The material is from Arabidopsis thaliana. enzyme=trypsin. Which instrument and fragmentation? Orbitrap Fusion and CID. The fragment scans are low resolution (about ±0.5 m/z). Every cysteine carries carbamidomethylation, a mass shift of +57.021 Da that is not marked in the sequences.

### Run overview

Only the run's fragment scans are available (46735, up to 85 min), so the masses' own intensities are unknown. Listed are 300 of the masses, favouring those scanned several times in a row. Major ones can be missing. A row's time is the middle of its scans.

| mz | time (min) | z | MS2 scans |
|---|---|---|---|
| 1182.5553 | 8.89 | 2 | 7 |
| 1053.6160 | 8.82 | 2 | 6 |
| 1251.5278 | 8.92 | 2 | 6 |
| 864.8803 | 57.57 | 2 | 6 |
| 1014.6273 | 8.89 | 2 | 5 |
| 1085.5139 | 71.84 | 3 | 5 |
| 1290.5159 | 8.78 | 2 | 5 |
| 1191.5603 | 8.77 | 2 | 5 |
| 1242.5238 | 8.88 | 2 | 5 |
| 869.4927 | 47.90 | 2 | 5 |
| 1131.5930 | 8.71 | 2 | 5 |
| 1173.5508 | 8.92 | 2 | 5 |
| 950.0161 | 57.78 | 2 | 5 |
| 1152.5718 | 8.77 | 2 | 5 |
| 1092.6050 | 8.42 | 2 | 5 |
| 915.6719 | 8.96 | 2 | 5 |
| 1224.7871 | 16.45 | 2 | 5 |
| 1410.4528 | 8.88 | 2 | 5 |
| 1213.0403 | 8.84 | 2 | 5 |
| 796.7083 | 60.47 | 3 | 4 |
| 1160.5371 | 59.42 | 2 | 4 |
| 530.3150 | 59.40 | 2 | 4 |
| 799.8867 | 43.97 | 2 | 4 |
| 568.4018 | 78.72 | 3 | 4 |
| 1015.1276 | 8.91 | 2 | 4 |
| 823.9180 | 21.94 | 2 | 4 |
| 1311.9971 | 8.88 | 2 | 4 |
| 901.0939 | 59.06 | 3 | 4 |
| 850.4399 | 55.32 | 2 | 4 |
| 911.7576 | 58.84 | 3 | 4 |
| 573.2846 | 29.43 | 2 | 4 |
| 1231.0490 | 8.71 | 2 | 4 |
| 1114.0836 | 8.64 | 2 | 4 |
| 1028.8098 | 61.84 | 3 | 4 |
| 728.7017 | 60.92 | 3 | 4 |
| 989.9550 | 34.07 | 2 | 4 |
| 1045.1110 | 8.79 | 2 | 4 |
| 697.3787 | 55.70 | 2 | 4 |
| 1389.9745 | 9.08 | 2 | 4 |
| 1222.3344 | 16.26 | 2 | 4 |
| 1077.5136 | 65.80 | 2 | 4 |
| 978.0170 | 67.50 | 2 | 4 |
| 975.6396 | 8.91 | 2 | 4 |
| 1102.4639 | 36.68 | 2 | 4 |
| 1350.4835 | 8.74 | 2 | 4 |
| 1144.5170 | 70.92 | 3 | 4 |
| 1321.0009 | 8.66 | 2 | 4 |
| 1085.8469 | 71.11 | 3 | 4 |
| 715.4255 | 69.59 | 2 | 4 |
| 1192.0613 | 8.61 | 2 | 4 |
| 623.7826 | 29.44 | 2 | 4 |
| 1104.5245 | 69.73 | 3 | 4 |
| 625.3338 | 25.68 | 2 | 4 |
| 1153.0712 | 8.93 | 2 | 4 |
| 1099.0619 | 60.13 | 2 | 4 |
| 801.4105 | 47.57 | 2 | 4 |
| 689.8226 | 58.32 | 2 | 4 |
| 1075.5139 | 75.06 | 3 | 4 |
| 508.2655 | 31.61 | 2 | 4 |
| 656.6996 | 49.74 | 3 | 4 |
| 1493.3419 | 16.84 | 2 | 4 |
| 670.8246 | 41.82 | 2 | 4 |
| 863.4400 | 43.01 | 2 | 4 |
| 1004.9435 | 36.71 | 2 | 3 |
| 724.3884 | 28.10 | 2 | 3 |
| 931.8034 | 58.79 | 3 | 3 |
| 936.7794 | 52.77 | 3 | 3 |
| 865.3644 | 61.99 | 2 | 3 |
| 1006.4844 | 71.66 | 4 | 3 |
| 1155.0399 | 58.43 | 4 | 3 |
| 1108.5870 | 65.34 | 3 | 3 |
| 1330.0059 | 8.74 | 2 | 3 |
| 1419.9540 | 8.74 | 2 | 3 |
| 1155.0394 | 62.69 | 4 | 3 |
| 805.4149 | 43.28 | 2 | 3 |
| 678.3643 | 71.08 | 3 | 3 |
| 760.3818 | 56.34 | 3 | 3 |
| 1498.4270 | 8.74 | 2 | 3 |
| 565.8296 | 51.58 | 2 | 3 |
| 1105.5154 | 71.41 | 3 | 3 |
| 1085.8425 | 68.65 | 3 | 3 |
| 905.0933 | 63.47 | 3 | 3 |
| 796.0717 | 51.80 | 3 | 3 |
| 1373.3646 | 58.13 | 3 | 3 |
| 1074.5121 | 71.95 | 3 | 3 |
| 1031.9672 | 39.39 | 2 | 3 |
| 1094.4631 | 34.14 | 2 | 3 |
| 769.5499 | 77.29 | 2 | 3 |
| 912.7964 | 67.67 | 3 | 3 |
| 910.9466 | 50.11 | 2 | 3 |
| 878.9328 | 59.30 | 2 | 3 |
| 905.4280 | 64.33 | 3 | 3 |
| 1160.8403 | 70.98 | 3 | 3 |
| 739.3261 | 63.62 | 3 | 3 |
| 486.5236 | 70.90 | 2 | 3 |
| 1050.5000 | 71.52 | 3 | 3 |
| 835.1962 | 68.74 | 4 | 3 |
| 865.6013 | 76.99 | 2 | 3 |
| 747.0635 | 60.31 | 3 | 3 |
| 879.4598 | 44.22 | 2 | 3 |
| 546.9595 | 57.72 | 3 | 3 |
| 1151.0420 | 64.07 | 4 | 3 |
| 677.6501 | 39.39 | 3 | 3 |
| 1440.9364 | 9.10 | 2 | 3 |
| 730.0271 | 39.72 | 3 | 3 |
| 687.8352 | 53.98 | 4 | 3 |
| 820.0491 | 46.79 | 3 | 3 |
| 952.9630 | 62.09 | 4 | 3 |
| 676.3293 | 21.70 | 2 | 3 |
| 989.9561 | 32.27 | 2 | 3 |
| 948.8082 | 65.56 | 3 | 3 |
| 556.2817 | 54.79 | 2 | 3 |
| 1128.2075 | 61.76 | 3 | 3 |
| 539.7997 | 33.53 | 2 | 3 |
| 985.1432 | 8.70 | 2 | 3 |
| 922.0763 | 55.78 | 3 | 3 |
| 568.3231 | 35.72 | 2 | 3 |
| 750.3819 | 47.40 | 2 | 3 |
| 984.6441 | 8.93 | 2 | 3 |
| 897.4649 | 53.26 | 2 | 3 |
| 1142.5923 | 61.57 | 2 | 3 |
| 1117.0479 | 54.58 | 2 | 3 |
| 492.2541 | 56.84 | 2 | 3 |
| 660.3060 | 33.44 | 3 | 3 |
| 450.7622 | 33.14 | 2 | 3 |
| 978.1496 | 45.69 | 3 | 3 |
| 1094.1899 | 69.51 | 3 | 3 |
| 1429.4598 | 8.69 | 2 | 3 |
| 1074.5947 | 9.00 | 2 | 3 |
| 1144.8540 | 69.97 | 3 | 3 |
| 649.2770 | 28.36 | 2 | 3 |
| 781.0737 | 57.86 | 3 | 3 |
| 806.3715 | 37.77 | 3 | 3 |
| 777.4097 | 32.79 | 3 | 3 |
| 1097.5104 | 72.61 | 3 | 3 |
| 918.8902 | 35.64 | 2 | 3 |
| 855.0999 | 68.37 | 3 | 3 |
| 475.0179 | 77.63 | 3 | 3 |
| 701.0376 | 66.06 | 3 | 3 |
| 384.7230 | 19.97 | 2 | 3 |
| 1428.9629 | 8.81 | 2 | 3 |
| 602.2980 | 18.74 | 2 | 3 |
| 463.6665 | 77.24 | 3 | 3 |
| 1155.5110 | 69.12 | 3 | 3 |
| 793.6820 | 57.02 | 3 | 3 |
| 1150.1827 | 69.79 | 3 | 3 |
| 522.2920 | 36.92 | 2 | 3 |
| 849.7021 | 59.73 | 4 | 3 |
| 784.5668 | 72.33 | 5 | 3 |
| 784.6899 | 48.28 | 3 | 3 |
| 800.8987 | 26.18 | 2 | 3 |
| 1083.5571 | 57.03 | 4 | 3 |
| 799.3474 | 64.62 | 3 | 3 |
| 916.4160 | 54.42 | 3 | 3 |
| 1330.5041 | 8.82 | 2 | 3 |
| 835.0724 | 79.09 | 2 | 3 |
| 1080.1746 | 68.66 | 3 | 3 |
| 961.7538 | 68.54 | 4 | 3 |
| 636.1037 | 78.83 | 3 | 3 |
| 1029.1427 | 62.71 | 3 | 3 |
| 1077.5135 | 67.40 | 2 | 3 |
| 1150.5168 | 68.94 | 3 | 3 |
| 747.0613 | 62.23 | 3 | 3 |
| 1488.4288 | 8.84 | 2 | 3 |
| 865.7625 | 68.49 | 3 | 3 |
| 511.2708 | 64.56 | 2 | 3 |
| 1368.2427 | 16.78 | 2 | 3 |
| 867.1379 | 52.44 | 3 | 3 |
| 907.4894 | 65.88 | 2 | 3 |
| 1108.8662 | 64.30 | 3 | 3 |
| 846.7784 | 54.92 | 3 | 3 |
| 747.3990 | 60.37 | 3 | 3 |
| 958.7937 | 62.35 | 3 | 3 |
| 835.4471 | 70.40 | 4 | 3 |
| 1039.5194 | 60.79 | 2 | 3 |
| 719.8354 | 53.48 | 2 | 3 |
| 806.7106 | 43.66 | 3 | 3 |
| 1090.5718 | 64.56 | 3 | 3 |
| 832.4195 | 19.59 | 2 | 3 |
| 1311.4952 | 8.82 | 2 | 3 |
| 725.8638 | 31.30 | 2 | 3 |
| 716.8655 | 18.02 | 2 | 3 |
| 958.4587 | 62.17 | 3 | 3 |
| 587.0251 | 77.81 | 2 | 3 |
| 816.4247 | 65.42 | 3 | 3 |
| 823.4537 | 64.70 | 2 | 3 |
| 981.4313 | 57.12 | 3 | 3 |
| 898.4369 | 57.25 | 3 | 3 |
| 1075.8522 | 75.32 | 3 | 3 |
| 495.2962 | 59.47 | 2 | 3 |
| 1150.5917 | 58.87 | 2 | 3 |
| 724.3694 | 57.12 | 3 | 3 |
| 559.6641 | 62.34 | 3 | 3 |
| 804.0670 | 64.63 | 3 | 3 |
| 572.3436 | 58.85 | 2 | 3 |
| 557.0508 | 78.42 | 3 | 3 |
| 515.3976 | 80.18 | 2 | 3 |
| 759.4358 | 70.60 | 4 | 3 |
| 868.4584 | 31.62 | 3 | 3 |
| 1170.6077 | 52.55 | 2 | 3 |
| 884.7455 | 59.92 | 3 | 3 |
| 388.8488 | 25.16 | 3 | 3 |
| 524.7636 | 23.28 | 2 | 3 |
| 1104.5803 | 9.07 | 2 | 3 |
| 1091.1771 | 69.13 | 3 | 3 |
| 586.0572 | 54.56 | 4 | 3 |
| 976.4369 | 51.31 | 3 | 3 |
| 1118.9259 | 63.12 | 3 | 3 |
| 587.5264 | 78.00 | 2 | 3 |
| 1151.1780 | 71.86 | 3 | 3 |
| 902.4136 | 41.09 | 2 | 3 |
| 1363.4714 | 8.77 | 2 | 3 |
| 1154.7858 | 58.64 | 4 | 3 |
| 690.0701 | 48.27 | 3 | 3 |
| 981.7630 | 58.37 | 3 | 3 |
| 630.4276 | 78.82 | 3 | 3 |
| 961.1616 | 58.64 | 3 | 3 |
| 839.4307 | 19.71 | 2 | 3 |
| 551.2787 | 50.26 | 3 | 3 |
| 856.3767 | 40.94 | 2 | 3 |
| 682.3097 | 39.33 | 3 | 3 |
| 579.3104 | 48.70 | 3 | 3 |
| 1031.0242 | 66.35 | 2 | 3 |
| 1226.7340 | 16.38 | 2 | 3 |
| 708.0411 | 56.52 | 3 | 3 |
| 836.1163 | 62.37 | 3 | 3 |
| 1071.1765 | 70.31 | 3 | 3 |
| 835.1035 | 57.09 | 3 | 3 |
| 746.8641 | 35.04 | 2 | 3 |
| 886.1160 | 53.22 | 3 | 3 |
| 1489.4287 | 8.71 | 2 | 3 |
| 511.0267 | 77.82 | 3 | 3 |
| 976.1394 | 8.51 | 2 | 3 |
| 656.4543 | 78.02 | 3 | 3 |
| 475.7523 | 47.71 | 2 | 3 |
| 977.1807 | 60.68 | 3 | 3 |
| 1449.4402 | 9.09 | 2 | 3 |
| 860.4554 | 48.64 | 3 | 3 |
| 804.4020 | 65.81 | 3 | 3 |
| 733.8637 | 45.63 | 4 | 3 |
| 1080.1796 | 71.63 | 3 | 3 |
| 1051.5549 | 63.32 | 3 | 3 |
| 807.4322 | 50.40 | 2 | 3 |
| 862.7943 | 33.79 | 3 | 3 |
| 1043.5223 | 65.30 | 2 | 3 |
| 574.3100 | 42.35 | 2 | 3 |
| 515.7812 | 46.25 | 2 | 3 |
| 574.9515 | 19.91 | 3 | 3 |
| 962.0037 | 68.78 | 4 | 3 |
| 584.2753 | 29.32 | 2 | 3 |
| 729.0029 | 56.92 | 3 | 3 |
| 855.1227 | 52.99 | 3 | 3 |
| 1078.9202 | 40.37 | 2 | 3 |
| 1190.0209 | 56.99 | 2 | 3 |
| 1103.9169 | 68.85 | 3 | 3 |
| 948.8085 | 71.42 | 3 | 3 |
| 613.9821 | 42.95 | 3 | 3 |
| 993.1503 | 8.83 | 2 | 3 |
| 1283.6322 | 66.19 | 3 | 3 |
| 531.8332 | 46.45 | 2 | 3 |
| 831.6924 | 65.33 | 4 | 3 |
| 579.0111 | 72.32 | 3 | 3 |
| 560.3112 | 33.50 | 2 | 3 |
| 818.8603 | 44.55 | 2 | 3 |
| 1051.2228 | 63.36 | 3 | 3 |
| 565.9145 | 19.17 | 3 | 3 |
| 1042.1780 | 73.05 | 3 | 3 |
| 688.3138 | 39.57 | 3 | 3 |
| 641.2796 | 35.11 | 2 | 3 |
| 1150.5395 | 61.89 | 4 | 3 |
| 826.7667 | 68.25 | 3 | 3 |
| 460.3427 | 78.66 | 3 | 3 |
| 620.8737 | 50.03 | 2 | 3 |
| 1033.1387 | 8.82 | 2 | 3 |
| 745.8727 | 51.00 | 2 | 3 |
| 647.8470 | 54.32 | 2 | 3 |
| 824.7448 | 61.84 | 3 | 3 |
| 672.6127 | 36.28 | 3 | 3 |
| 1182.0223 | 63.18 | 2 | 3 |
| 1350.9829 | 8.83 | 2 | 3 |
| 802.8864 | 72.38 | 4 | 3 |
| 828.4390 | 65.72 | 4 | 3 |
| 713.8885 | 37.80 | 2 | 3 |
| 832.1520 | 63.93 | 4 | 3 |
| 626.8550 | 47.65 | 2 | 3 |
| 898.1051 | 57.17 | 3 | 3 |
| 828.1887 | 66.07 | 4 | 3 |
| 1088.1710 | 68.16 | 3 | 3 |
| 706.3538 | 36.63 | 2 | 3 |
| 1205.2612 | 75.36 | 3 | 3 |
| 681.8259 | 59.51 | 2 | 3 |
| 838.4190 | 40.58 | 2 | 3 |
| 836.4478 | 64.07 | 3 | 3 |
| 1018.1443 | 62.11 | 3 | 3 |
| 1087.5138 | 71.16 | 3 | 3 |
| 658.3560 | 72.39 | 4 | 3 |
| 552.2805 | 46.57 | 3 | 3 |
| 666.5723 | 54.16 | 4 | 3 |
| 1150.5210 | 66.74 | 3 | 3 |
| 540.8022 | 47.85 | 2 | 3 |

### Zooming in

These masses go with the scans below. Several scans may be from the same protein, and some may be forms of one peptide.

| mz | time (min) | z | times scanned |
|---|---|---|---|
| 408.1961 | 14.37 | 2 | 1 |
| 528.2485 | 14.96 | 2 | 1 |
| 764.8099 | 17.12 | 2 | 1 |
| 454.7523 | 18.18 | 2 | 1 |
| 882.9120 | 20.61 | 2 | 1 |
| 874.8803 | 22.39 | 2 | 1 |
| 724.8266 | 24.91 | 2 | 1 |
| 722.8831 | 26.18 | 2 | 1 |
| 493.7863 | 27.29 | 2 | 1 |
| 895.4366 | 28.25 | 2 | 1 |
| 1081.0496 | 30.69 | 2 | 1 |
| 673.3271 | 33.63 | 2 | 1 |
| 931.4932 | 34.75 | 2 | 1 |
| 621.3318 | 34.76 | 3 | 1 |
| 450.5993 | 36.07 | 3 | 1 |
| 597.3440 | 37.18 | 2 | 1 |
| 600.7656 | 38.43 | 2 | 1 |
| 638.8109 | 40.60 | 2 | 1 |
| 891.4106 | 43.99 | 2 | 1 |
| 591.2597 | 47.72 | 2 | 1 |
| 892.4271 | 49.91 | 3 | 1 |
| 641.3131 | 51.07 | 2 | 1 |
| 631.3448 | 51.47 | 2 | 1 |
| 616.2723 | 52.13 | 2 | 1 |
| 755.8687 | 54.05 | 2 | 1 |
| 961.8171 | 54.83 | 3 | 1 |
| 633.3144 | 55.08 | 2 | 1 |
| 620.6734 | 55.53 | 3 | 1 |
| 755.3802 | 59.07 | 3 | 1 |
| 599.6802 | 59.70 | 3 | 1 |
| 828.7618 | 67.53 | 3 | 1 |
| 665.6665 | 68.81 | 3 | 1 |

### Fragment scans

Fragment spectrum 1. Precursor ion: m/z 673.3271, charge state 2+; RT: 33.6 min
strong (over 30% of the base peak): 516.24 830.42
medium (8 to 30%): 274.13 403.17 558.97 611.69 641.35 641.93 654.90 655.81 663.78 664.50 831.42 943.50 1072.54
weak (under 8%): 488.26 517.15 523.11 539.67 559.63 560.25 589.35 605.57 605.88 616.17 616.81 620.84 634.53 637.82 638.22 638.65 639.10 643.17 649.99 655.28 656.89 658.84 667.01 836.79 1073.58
Suggested sequence: LCELPGSGSNSPK
Estimated confidence: 0.90
Protein: Carboxyl-terminal-processing peptidase 2, chloroplastic (CTPA2, O23614)
Explained peaks:
y6 589.35
y9 830.42
y10 943.50
y11 1072.54
y12(2+) 616.81
b2 274.13
b3 403.17
b4 516.24
a4 488.26
precursor-H2O(2+) 664.50
b4 iso1 517.15
y9 iso1 831.42
y11 iso1 1073.58

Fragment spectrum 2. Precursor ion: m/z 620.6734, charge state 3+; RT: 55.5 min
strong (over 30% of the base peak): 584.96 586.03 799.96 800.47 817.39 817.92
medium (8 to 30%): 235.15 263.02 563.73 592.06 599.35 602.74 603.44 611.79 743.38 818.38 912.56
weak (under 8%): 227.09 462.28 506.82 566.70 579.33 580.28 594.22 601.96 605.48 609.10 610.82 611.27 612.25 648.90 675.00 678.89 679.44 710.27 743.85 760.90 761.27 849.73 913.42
Suggested sequence: IILTASGGAFRDWPVEK
Estimated confidence: 0.98
Protein: 1-deoxy-D-xylulose 5-phosphate reductoisomerase, chloroplastic (DXR, Q9XFS9)
Explained peaks:
y10(2+) 602.74
y12(2+) 675.00
y13(2+) 710.27
y14(2+) 760.90
y15(2+) 817.39
b2 227.09
b6 599.35
b12(2+) 601.96
b14(2+) 743.38
y7-NH3 912.56

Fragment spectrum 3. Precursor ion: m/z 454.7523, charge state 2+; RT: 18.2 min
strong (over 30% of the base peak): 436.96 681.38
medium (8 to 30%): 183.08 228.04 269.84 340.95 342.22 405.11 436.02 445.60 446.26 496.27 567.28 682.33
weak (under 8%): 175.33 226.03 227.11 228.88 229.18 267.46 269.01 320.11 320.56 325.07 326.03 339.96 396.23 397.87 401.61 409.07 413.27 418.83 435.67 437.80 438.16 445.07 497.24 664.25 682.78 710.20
Suggested sequence: VKNASAYR
Estimated confidence: 0.99
Protein: Protein RRC1 (RRC1, Q9C5J3) (or a close relative)
Explained peaks:
y4 496.27
y5 567.28
y6 681.38
y7(2+) 405.11
b2 228.04
b3 342.22
b4 413.27
y2-H2O 320.11
y6-NH3 664.25
precursor-H2O(2+) 445.60
y4 iso1 497.24
y6 iso1 682.33

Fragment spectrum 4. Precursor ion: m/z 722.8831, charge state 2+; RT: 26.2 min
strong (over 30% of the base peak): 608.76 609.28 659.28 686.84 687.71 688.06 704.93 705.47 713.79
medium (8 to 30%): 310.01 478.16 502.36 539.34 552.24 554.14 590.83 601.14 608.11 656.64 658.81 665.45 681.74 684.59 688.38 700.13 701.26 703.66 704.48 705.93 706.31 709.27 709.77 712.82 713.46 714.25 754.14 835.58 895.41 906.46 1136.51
Suggested sequence: KGGVHAADVATQYK
Estimated confidence: 0.99
Protein: Mitochondrial outer membrane protein porin 2 (VDAC2, Q9FJX3)
Explained peaks:
y2 310.01
y4 539.34
y6 709.27
y8 895.41
y10(2+) 552.24
y13(2+) 659.28
b9 835.58
b10 906.46
precursor-H2O(2+) 713.79

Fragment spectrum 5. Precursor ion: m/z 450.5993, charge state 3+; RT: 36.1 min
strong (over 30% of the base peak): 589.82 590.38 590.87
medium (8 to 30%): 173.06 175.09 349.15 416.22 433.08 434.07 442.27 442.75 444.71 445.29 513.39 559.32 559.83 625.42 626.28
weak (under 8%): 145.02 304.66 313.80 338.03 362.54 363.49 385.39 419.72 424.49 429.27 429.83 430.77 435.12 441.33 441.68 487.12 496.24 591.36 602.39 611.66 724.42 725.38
Suggested sequence: RIDKLVEYSVK
Estimated confidence: 0.99
Protein: SUPPRESSOR-OF-WHITE-APRICOT/SURP RNA-binding domain containing protein 1 (SWAP1, O49570)
Explained peaks:
y5 625.42
y6 724.42
b3 385.39
b4 513.39
b10(2+) 602.39
precursor-H2O(3+) 444.71

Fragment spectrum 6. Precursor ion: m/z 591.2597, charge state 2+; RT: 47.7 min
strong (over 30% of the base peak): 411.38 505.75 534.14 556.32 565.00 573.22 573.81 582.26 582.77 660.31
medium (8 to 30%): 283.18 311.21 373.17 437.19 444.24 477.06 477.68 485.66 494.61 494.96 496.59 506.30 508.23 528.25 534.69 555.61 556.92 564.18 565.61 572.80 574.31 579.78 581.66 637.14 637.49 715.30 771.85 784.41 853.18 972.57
Suggested sequence: NGPEFEAMMR
Estimated confidence: 0.99
Protein: SUPPRESSOR-OF-WHITE-APRICOT/SURP RNA-binding domain containing protein 1 (SWAP1, O49570)
Explained peaks:
y3 437.19
y4 508.23
y5 637.14
y6 784.41
y8(2+) 505.75
y9(2+) 534.14
b5-NH3 528.25
precursor-H2O(2+) 582.26

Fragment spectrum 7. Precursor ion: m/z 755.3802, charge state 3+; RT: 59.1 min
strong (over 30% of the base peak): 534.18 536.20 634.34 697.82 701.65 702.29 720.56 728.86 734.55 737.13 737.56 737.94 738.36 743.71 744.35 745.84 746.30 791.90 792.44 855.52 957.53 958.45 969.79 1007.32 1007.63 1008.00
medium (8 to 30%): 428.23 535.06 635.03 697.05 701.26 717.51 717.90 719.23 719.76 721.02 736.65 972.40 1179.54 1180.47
Suggested sequence: SYADNMSDIGKINPDAALAIGK
Estimated confidence: 0.90
Protein: Protein RRC1 (RRC1, Q9C5J3)
Explained peaks:
y9 855.52
y9(2+) 428.23
y13(2+) 634.34
y16(2+) 791.90
y19(2+) 972.40
y20(2+) 1008.00

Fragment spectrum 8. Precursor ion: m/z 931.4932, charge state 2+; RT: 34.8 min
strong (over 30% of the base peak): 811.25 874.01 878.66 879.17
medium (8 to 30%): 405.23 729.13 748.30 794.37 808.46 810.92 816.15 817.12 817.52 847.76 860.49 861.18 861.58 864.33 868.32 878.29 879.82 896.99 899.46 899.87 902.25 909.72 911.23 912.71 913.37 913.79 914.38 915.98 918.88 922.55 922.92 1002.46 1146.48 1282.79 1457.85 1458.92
Suggested sequence: LKYPLTQSAPSTQNSAR
Estimated confidence: 0.90
Protein: Dem-like protein (At4g33400, Q9SZB7)
Explained peaks:
y8 860.49
y11 1146.48
y14 1457.85
y15(2+) 811.25
b3 405.23
b9 1002.46
precursor-H2O(2+) 922.55
y14 iso1 1458.92

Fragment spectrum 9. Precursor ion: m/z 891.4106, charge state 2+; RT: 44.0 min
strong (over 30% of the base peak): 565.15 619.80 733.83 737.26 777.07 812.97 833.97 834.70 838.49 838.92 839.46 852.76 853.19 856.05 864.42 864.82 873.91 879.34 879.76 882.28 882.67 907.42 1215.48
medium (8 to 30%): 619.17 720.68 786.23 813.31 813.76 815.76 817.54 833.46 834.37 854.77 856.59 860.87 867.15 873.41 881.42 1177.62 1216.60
Suggested sequence: ISDSSDGNVAVDFYHR
Estimated confidence: 0.90
Protein: beta-glucosidase (AT9943_LOCUS9426, A0A7G2EJX4)
Explained peaks:
y5 737.26
y7 907.42
y10 1177.62
y13(2+) 733.83
precursor-H2O(2+) 882.28

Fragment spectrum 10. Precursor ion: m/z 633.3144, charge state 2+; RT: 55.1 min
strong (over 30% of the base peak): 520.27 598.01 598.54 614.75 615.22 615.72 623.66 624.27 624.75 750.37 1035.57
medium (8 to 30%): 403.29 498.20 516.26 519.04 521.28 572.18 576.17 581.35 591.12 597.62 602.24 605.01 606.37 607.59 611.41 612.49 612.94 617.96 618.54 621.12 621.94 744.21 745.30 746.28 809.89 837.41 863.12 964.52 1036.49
Suggested sequence: MVATLDDPFTR
Estimated confidence: 0.99
Protein: Carboxyl-terminal-processing peptidase 2, chloroplastic (CTPA2, O23614)
Explained peaks:
y4 520.27
y6 750.37
y8 964.52
y9 1035.57
b4 403.29
b5 516.26
b7 746.28
b5-H2O 498.20
precursor-H2O(2+) 624.27
y4 iso1 521.28
y9 iso1 1036.49

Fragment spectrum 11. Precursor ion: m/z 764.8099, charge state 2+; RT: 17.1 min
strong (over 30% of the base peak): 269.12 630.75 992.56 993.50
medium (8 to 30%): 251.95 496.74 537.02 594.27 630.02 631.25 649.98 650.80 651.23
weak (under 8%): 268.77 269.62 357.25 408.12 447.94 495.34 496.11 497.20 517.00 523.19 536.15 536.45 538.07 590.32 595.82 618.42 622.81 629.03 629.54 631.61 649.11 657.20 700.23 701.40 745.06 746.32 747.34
Suggested sequence: unassigned

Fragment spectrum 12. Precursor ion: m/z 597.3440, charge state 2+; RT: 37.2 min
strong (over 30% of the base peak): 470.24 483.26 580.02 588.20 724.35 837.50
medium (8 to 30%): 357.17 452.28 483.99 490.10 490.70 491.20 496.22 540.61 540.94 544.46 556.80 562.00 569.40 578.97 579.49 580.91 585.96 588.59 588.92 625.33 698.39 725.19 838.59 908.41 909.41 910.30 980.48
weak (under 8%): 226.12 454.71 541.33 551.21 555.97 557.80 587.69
Against scan 5, the neutral mass is about 156.10 Da lighter. The peaks in common include that scan's y5 and y6. Moved by the same mass: that scan's b4 to 357.17 (b3 here).
Suggested sequence: IDKLVEYSVK
Estimated confidence: 0.99
Protein: SUPPRESSOR-OF-WHITE-APRICOT/SURP RNA-binding domain containing protein 1 (SWAP1, O49570)
Explained peaks:
y4 496.22
y5 625.33
y6 724.35
y7 837.50
y8(2+) 483.26
y9(2+) 540.94
b3 357.17
b4 470.24
b5 569.40
b6 698.39
b4-H2O 452.28
b5-H2O 551.21
a5 541.33
precursor-H2O(2+) 588.20
y6 iso1 725.19
y7 iso1 838.59

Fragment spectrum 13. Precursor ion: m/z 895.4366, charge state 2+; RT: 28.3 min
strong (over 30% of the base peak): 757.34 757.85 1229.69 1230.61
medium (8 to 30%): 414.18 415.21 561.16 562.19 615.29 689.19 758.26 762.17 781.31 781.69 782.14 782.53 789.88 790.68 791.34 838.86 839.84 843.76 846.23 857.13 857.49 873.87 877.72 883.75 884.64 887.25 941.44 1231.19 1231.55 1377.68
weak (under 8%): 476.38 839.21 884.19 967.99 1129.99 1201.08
Suggested sequence: IYHFPQNKEENQSR
Estimated confidence: 0.90
Protein: SUPPRESSOR-OF-WHITE-APRICOT/SURP RNA-binding domain containing protein 1 (SWAP1, O49570)
Explained peaks:
y6 762.17
y10 1229.69
y12(2+) 757.85
y13(2+) 838.86
b3 414.18
b4 561.16
y10(2+) or y5-H2O 615.29
y10 iso1 1230.61

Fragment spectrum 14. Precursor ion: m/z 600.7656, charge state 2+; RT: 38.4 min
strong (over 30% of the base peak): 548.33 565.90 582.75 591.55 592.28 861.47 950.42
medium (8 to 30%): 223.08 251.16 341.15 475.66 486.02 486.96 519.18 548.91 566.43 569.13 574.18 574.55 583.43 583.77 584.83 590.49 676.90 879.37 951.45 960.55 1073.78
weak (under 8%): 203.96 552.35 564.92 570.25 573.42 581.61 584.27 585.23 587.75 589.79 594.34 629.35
Suggested sequence: SYADNMSDIGK
Estimated confidence: 0.90
Protein: Protein RRC1 (RRC1, Q9C5J3)
Explained peaks:
y2 203.96
y5 519.18
y8 879.37
y9 950.42
y9(2+) 475.66
b2 251.16
y10-H2O(2+) 548.33
a2 223.08
precursor-H2O(2+) 591.55
y9 iso1 951.45

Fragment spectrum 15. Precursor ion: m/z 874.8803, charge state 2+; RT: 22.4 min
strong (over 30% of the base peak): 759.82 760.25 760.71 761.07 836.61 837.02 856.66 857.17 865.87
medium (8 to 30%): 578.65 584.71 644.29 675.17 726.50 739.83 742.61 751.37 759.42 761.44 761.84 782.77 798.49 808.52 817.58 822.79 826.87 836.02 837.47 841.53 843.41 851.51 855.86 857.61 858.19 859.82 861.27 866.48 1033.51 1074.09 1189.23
Suggested sequence: WARDDDEADDEQKR
Estimated confidence: 0.90
Protein: Protein RRC1 (RRC1, Q9C5J3)
Explained peaks:
y5 675.17
y7 861.27
b5 644.29
b6 759.42
y7-H2O 843.41
precursor-H2O(2+) 865.87

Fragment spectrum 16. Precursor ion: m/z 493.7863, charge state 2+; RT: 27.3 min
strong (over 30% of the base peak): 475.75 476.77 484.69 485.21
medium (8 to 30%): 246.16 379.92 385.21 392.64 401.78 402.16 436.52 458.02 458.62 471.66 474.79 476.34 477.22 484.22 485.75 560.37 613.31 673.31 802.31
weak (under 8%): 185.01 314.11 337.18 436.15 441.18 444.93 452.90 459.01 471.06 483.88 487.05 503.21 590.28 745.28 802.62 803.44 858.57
Suggested sequence: ALEIGEKAR
Estimated confidence: 0.99
Protein: 2,3-bisphosphoglycerate-independent phosphoglycerate mutase 1 (PGM1, O04499)
Explained peaks:
y2 246.16
y4 503.21
y5 560.37
y6 673.31
y6(2+) 337.18
y7 802.31
y7(2+) 401.78
y8(2+) 458.62
b2 185.01
b3 314.11
b5 484.22
b6 613.31
precursor-H2O(2+) 484.69

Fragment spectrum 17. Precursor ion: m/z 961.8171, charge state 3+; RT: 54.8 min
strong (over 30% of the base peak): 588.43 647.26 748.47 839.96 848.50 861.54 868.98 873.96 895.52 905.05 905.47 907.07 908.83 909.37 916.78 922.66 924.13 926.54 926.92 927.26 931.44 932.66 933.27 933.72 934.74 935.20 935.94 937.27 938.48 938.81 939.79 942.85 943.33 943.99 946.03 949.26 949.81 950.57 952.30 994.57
Suggested sequence: DYN(deam)SDQKFSISTYSASGVALTSTALKK
Estimated confidence: 0.35
Could also be: DYNSDQ(deam)KFSISTYSASGVALTSTALKK, probability 0.25; DYNSDQKFSISTYSASGVALTSTALKK picked at isotope +1, probability 0.15
Protein: Mitochondrial outer membrane protein porin 2 (VDAC2, Q9FJX3), if the peptide is right
Explained peaks (top candidate):
y6 647.26
y7 748.47
y8 861.54
y19(2+) 943.33
b17(2+) 927.26

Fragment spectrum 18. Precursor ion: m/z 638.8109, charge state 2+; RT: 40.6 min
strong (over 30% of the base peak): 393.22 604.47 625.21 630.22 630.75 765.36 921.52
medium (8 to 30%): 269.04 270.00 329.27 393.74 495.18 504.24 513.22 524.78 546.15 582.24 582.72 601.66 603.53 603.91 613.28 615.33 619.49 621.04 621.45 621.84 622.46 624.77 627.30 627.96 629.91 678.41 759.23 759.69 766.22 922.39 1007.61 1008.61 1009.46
Suggested sequence: no peptide assigned

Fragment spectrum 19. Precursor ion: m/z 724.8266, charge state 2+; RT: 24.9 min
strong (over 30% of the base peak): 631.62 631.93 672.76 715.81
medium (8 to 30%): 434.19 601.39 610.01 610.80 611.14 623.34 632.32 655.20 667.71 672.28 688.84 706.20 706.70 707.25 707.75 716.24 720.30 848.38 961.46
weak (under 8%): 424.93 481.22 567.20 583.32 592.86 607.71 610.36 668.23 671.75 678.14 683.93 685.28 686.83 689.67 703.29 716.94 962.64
Suggested sequence: ADGEDLKGNDCVR
Estimated confidence: 0.99
Protein: Protein RRC1 (RRC1, Q9C5J3)
Explained peaks:
y3 434.19
y6 720.30
y7 848.38
y7(2+) 424.93
y8 961.46
y8(2+) 481.22
y11(2+) 631.93
y6-NH3 703.29
b6-H2O 583.32
precursor-H2O(2+) 715.81
y8 iso1 962.64

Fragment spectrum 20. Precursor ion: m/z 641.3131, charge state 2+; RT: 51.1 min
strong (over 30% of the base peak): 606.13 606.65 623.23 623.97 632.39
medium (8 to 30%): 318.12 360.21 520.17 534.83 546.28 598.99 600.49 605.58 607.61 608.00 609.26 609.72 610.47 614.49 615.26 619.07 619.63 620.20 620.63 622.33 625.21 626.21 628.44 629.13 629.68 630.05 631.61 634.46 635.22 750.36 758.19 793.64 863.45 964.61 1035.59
Against scan 10, this peptide measures about 16.00 Da heavier. The peaks in common include scan 10's y4, y6, y8 and y9.
Suggested sequence: M(ox)VATLDDPFTR
Estimated confidence: 0.99
Protein: Carboxyl-terminal-processing peptidase 2, chloroplastic (CTPA2, O23614)
Explained peaks:
y4 520.17
y6 750.36
y7 863.45
y8 964.61
y9 1035.59
b3 318.12
precursor-H2O(2+) 632.39

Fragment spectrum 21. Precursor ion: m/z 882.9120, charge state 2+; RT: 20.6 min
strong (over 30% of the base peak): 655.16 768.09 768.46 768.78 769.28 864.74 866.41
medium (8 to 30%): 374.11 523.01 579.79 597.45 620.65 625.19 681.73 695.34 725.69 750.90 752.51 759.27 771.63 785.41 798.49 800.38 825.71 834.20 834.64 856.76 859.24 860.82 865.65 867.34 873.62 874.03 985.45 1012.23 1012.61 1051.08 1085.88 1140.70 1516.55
Suggested sequence: TQEHEKESASTYAAGR
Estimated confidence: 0.90
Protein: Protein RRC1 (RRC1, Q9C5J3)
Explained peaks:
y4 374.11
y10 1012.61
y11 1140.70
y14(2+) 768.78
b5 625.19
y9-NH3 866.41
a5 597.45
y7 or a6 725.69
precursor-H2O(2+) 874.03
y9-NH3 iso1 867.34

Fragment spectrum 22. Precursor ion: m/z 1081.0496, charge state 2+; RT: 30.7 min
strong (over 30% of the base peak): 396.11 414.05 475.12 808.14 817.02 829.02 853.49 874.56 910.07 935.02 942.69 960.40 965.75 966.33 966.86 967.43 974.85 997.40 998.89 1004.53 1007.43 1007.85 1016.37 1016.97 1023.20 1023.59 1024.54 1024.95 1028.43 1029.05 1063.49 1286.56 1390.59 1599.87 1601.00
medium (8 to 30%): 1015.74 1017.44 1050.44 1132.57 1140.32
Suggested sequence: IYHFPQNKEENQSRLEK picked at isotope +1
Estimated confidence: 0.99
Protein: SUPPRESSOR-OF-WHITE-APRICOT/SURP RNA-binding domain containing protein 1 (SWAP1, O49570)
Explained peaks:
y7 874.56
y9 1132.57
y13 1599.87
y15(2+) 942.69
b3 414.05
b8 1028.43
b10 1286.56
b3-H2O 396.11
b9-NH3 1140.32
y13 iso1 1601.00

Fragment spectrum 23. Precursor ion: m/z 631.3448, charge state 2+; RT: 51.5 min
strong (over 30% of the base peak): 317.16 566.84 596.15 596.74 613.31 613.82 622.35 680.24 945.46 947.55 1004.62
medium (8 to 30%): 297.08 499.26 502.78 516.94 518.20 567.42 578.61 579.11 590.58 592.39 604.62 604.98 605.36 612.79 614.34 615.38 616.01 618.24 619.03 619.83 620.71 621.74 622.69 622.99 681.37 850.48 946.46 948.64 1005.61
Suggested sequence: (ac)-SKGPGLFTDIGK
Estimated confidence: 0.99
Protein: Mitochondrial outer membrane protein porin 2 (VDAC2, Q9FJX3)
Explained peaks:
y3 317.16
y6 680.24
y8 850.48
y9 947.55
y10 1004.62
y10(2+) 502.78
y11(2+) 566.84
b9 945.46
b3-H2O 297.08
precursor-H2O(2+) 622.35
y6 iso1 681.37
b9 iso1 946.46
y9 iso1 948.64
y10 iso1 1005.61

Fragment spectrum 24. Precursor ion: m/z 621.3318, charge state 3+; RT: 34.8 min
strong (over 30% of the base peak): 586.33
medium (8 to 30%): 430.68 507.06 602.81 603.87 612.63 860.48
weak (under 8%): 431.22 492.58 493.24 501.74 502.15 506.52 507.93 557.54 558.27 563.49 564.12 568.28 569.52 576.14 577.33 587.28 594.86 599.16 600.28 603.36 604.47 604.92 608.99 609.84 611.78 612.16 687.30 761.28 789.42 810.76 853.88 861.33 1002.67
Suggested sequence: LKYPLTQSAPSTQNSAR
Estimated confidence: 0.60
Protein: Dem-like protein (At4g33400, Q9SZB7), if the peptide is right
Explained peaks:
y8 860.48
y8(2+) 430.68
b9 1002.67
y5-NH3 558.27
y8 iso1 861.33

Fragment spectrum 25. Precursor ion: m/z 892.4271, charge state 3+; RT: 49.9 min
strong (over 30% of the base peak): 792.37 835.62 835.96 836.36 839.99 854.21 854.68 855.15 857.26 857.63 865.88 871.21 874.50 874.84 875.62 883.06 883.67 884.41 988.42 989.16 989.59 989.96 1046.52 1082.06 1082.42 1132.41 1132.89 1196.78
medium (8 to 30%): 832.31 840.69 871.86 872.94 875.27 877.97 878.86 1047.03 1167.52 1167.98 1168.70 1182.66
Suggested sequence: LGLGATADPN(deam)EPTQYDDVYTSYRK
Estimated confidence: 0.40
Could also be: LGLGATADPNEPTQ(deam)YDDVYTSYRK, probability 0.25; LGLGATADPNEPTQYDDVYTSYRK picked at isotope +1, probability 0.15
Protein: SUPPRESSOR-OF-WHITE-APRICOT/SURP RNA-binding domain containing protein 1 (SWAP1, O49570), if the peptide is right
Explained peaks (top candidate):
y14(2+) 883.06
y16(2+) 989.16
y17(2+) 1046.52
y18(2+) 1082.42
y19(2+) 1132.89
y20(2+) 1167.98
y21(2+) 1196.78

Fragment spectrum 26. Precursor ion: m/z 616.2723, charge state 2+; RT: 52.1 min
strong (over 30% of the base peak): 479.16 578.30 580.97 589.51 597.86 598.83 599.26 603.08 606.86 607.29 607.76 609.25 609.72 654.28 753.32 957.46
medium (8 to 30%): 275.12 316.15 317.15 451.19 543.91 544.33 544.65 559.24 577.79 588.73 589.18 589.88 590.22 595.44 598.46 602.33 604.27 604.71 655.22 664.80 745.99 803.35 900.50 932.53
Suggested sequence: NCGFVSFMNR
Estimated confidence: 0.99
Protein: Protein RRC1 (RRC1, Q9C5J3)
Explained peaks:
y5 654.28
y6 753.32
y7 900.50
y8 957.46
y9(2+) 559.24
b2 275.12
b4 479.16
b5 578.30
a4 451.19
precursor-H2O(2+) 607.29
y5 iso1 655.22

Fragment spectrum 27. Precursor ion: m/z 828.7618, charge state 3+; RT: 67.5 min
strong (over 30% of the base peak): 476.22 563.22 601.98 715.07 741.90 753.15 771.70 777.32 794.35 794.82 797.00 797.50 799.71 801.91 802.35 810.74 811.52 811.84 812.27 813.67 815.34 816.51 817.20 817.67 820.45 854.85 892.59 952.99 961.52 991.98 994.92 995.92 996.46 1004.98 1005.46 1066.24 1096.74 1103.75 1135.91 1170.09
Suggested sequence: ILQFWASKEVFDQDTISSLEK
Estimated confidence: 0.90
Protein: SUPPRESSOR-OF-WHITE-APRICOT/SURP RNA-binding domain containing protein 1 (SWAP1, O49570)
Explained peaks:
y4 476.22
y5 563.22
y7 777.32
y8 892.59
y17(2+) 991.98
b10(2+) 601.98
b13(2+) 797.00
b16(2+) 961.52
b17(2+) 1004.98

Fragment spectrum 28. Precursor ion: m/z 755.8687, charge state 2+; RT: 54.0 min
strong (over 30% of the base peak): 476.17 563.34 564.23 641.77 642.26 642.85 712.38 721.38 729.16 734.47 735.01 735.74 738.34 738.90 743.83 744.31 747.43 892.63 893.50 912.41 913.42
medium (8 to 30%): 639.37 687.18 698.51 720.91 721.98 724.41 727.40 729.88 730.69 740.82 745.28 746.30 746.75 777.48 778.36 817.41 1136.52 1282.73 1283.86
Relative to scan 27, this peptide measures about 973.54 Da lighter. The peaks in common include that scan's y4, y5, y7 and y8.
Suggested sequence: EVFDQDTISSLEK
Estimated confidence: 0.90
Protein: SUPPRESSOR-OF-WHITE-APRICOT/SURP RNA-binding domain containing protein 1 (SWAP1, O49570)
Explained peaks:
y4 476.17
y5 563.34
y7 777.48
y8 892.63
y11 1282.73
y11(2+) 641.77
b6 734.47
b7-H2O 817.41
precursor-H2O(2+) 746.75
y5 iso1 564.23
y11 iso1 1283.86

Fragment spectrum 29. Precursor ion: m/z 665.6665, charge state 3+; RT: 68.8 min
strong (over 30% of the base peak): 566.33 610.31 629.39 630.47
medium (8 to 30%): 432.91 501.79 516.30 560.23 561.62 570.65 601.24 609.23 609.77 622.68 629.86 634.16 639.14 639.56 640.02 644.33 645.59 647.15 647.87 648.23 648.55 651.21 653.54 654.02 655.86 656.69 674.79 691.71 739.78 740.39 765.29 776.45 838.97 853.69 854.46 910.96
Suggested sequence: no confident match

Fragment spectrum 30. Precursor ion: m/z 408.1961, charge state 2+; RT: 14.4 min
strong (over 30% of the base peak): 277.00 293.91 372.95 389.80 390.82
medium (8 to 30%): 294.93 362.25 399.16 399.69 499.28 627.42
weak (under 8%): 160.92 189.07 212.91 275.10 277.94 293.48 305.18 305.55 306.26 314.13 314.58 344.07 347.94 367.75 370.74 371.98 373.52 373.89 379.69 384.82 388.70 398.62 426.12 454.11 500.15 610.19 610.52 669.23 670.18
Suggested sequence: GMQHSQK
Estimated confidence: 0.99
Protein: Chaperone protein dnaJ 3 (ATJ3, Q94AW8)
Explained peaks:
y2 275.10
y3 362.25
y4 499.28
y5 627.42
b2 189.07
b4 454.11
b6 669.23
a2 160.92
precursor-H2O(2+) 399.16
y4 iso1 500.15

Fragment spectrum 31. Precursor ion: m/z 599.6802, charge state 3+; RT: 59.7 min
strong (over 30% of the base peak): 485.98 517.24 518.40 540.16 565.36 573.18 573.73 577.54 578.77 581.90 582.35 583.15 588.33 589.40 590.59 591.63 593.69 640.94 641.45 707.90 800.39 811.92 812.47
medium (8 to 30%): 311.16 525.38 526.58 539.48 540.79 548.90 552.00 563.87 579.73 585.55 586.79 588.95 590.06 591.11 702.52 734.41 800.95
Suggested sequence: VVALAAGSNVTLLADQVR
Estimated confidence: 0.90
Protein: 1-deoxy-D-xylulose 5-phosphate reductoisomerase, chloroplastic (DXR, Q9XFS9)
Explained peaks:
y4 517.24
y5 588.33
y14(2+) 707.90
y16(2+) 800.39
b6 525.38
b7 582.35
b12(2+) 548.90
b14(2+) 640.94
b17(2+) 811.92
precursor-H2O(3+) 593.69

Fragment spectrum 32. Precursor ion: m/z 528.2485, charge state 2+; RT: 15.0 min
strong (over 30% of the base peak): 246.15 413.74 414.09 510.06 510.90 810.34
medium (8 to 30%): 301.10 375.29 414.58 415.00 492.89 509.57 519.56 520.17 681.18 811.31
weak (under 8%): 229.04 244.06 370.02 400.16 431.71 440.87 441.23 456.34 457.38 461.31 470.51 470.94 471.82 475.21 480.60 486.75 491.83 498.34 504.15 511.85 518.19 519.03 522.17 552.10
Suggested sequence: HREEEEAR
Estimated confidence: 0.98
Protein: Protein RRC1 (RRC1, Q9C5J3)
Explained peaks:
y2 246.15
y3 375.29
y4 504.15
b4 552.10
b5 681.18
b6 810.34
y2-NH3 229.04
precursor-H2O(2+) 519.56
precursor-NH3(2+) 520.17
b6 iso1 811.31

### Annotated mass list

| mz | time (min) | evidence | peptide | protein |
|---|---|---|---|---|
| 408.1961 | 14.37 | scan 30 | GMQHSQK | ATJ3 |
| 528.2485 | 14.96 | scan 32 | HREEEEAR | RRC1 |
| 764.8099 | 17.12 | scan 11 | unassigned | - |
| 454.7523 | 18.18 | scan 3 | VKNASAYR | RRC1 (or a close relative) |
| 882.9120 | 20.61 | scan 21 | TQEHEKESASTYAAGR | RRC1 |
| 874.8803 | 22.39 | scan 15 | WARDDDEADDEQKR | RRC1 |
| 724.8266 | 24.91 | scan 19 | ADGEDLKGNDCVR | RRC1 |
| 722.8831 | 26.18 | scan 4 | KGGVHAADVATQYK | VDAC2 |
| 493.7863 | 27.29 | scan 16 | ALEIGEKAR | PGM1 |
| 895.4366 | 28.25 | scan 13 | IYHFPQNKEENQSR | SWAP1 |
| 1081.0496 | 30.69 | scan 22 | IYHFPQNKEENQSRLEK picked at isotope +1 | SWAP1 |
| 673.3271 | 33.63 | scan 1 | LCELPGSGSNSPK | CTPA2 |
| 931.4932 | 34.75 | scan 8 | LKYPLTQSAPSTQNSAR | Dem-like protein (Q9SZB7) |
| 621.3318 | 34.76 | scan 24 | LKYPLTQSAPSTQNSAR (uncertain) | Dem-like protein (Q9SZB7), if the peptide is right |
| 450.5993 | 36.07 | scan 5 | RIDKLVEYSVK | SWAP1 |
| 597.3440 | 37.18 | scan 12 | IDKLVEYSVK | SWAP1 |
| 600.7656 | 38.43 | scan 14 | SYADNMSDIGK | RRC1 |
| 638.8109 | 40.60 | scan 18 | unassigned | - |
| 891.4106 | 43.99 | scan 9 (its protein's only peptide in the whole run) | ISDSSDGNVAVDFYHR | beta-glucosidase (A0A7G2EJX4) (rests on one peptide) |
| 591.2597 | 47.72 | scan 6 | NGPEFEAMMR | SWAP1 |
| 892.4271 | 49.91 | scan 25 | LGLGATADPN(deam)EPTQYDDVYTSYRK (only a guess) | SWAP1, if the peptide is right |
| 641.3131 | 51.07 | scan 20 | M(ox)VATLDDPFTR | CTPA2 |
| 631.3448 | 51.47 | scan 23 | (ac)-SKGPGLFTDIGK | VDAC2 |
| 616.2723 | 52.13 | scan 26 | NCGFVSFMNR | RRC1 |
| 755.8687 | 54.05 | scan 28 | EVFDQDTISSLEK | SWAP1 |
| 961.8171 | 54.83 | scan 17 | DYN(deam)SDQKFSISTYSASGVALTSTALKK (only a guess) | VDAC2, if the peptide is right |
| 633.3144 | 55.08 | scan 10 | MVATLDDPFTR | CTPA2 |
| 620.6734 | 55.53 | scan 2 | IILTASGGAFRDWPVEK | DXR |
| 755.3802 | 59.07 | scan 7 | SYADNMSDIGKINPDAALAIGK | RRC1 |
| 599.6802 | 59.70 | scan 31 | VVALAAGSNVTLLADQVR | DXR |
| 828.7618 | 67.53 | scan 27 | ILQFWASKEVFDQDTISSLEK | SWAP1 |
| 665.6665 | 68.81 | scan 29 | unassigned | - |

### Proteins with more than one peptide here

- Scans 1, 10 and 20: 2 peptides of Carboxyl-terminal-processing peptidase 2, chloroplastic (CTPA2, O23614). These scans cover residues 181-191 and 308-320 of its 515 residues.
- Scans 2 and 31: 2 peptides of 1-deoxy-D-xylulose 5-phosphate reductoisomerase, chloroplastic (DXR, Q9XFS9). These scans cover residues 109-126 and 250-266 of its 477 residues.
- Scans 3, 7, 14, 15, 19, 21, 26 and 32: 8 peptides of Protein RRC1 (RRC1, Q9C5J3). These scans cover residues 16-23, 224-233, 412-427, 512-519, 603-624, 743-756 and 772-784 of its 946 residues. 1 of the peptides could also come from a close relative.
- Scans 4 and 23: 2 peptides of Mitochondrial outer membrane protein porin 2 (VDAC2, Q9FJX3). These scans cover residues 2-13 and 48-61 of its 276 residues. Scan 17 may belong here too.
- Scans 5, 6, 12, 13, 22, 27 and 28: 7 peptides of SUPPRESSOR-OF-WHITE-APRICOT/SURP RNA-binding domain containing protein 1 (SWAP1, O49570). These scans cover residues 129-149 and 365-402 of its 650 residues. Scan 25 may belong here too.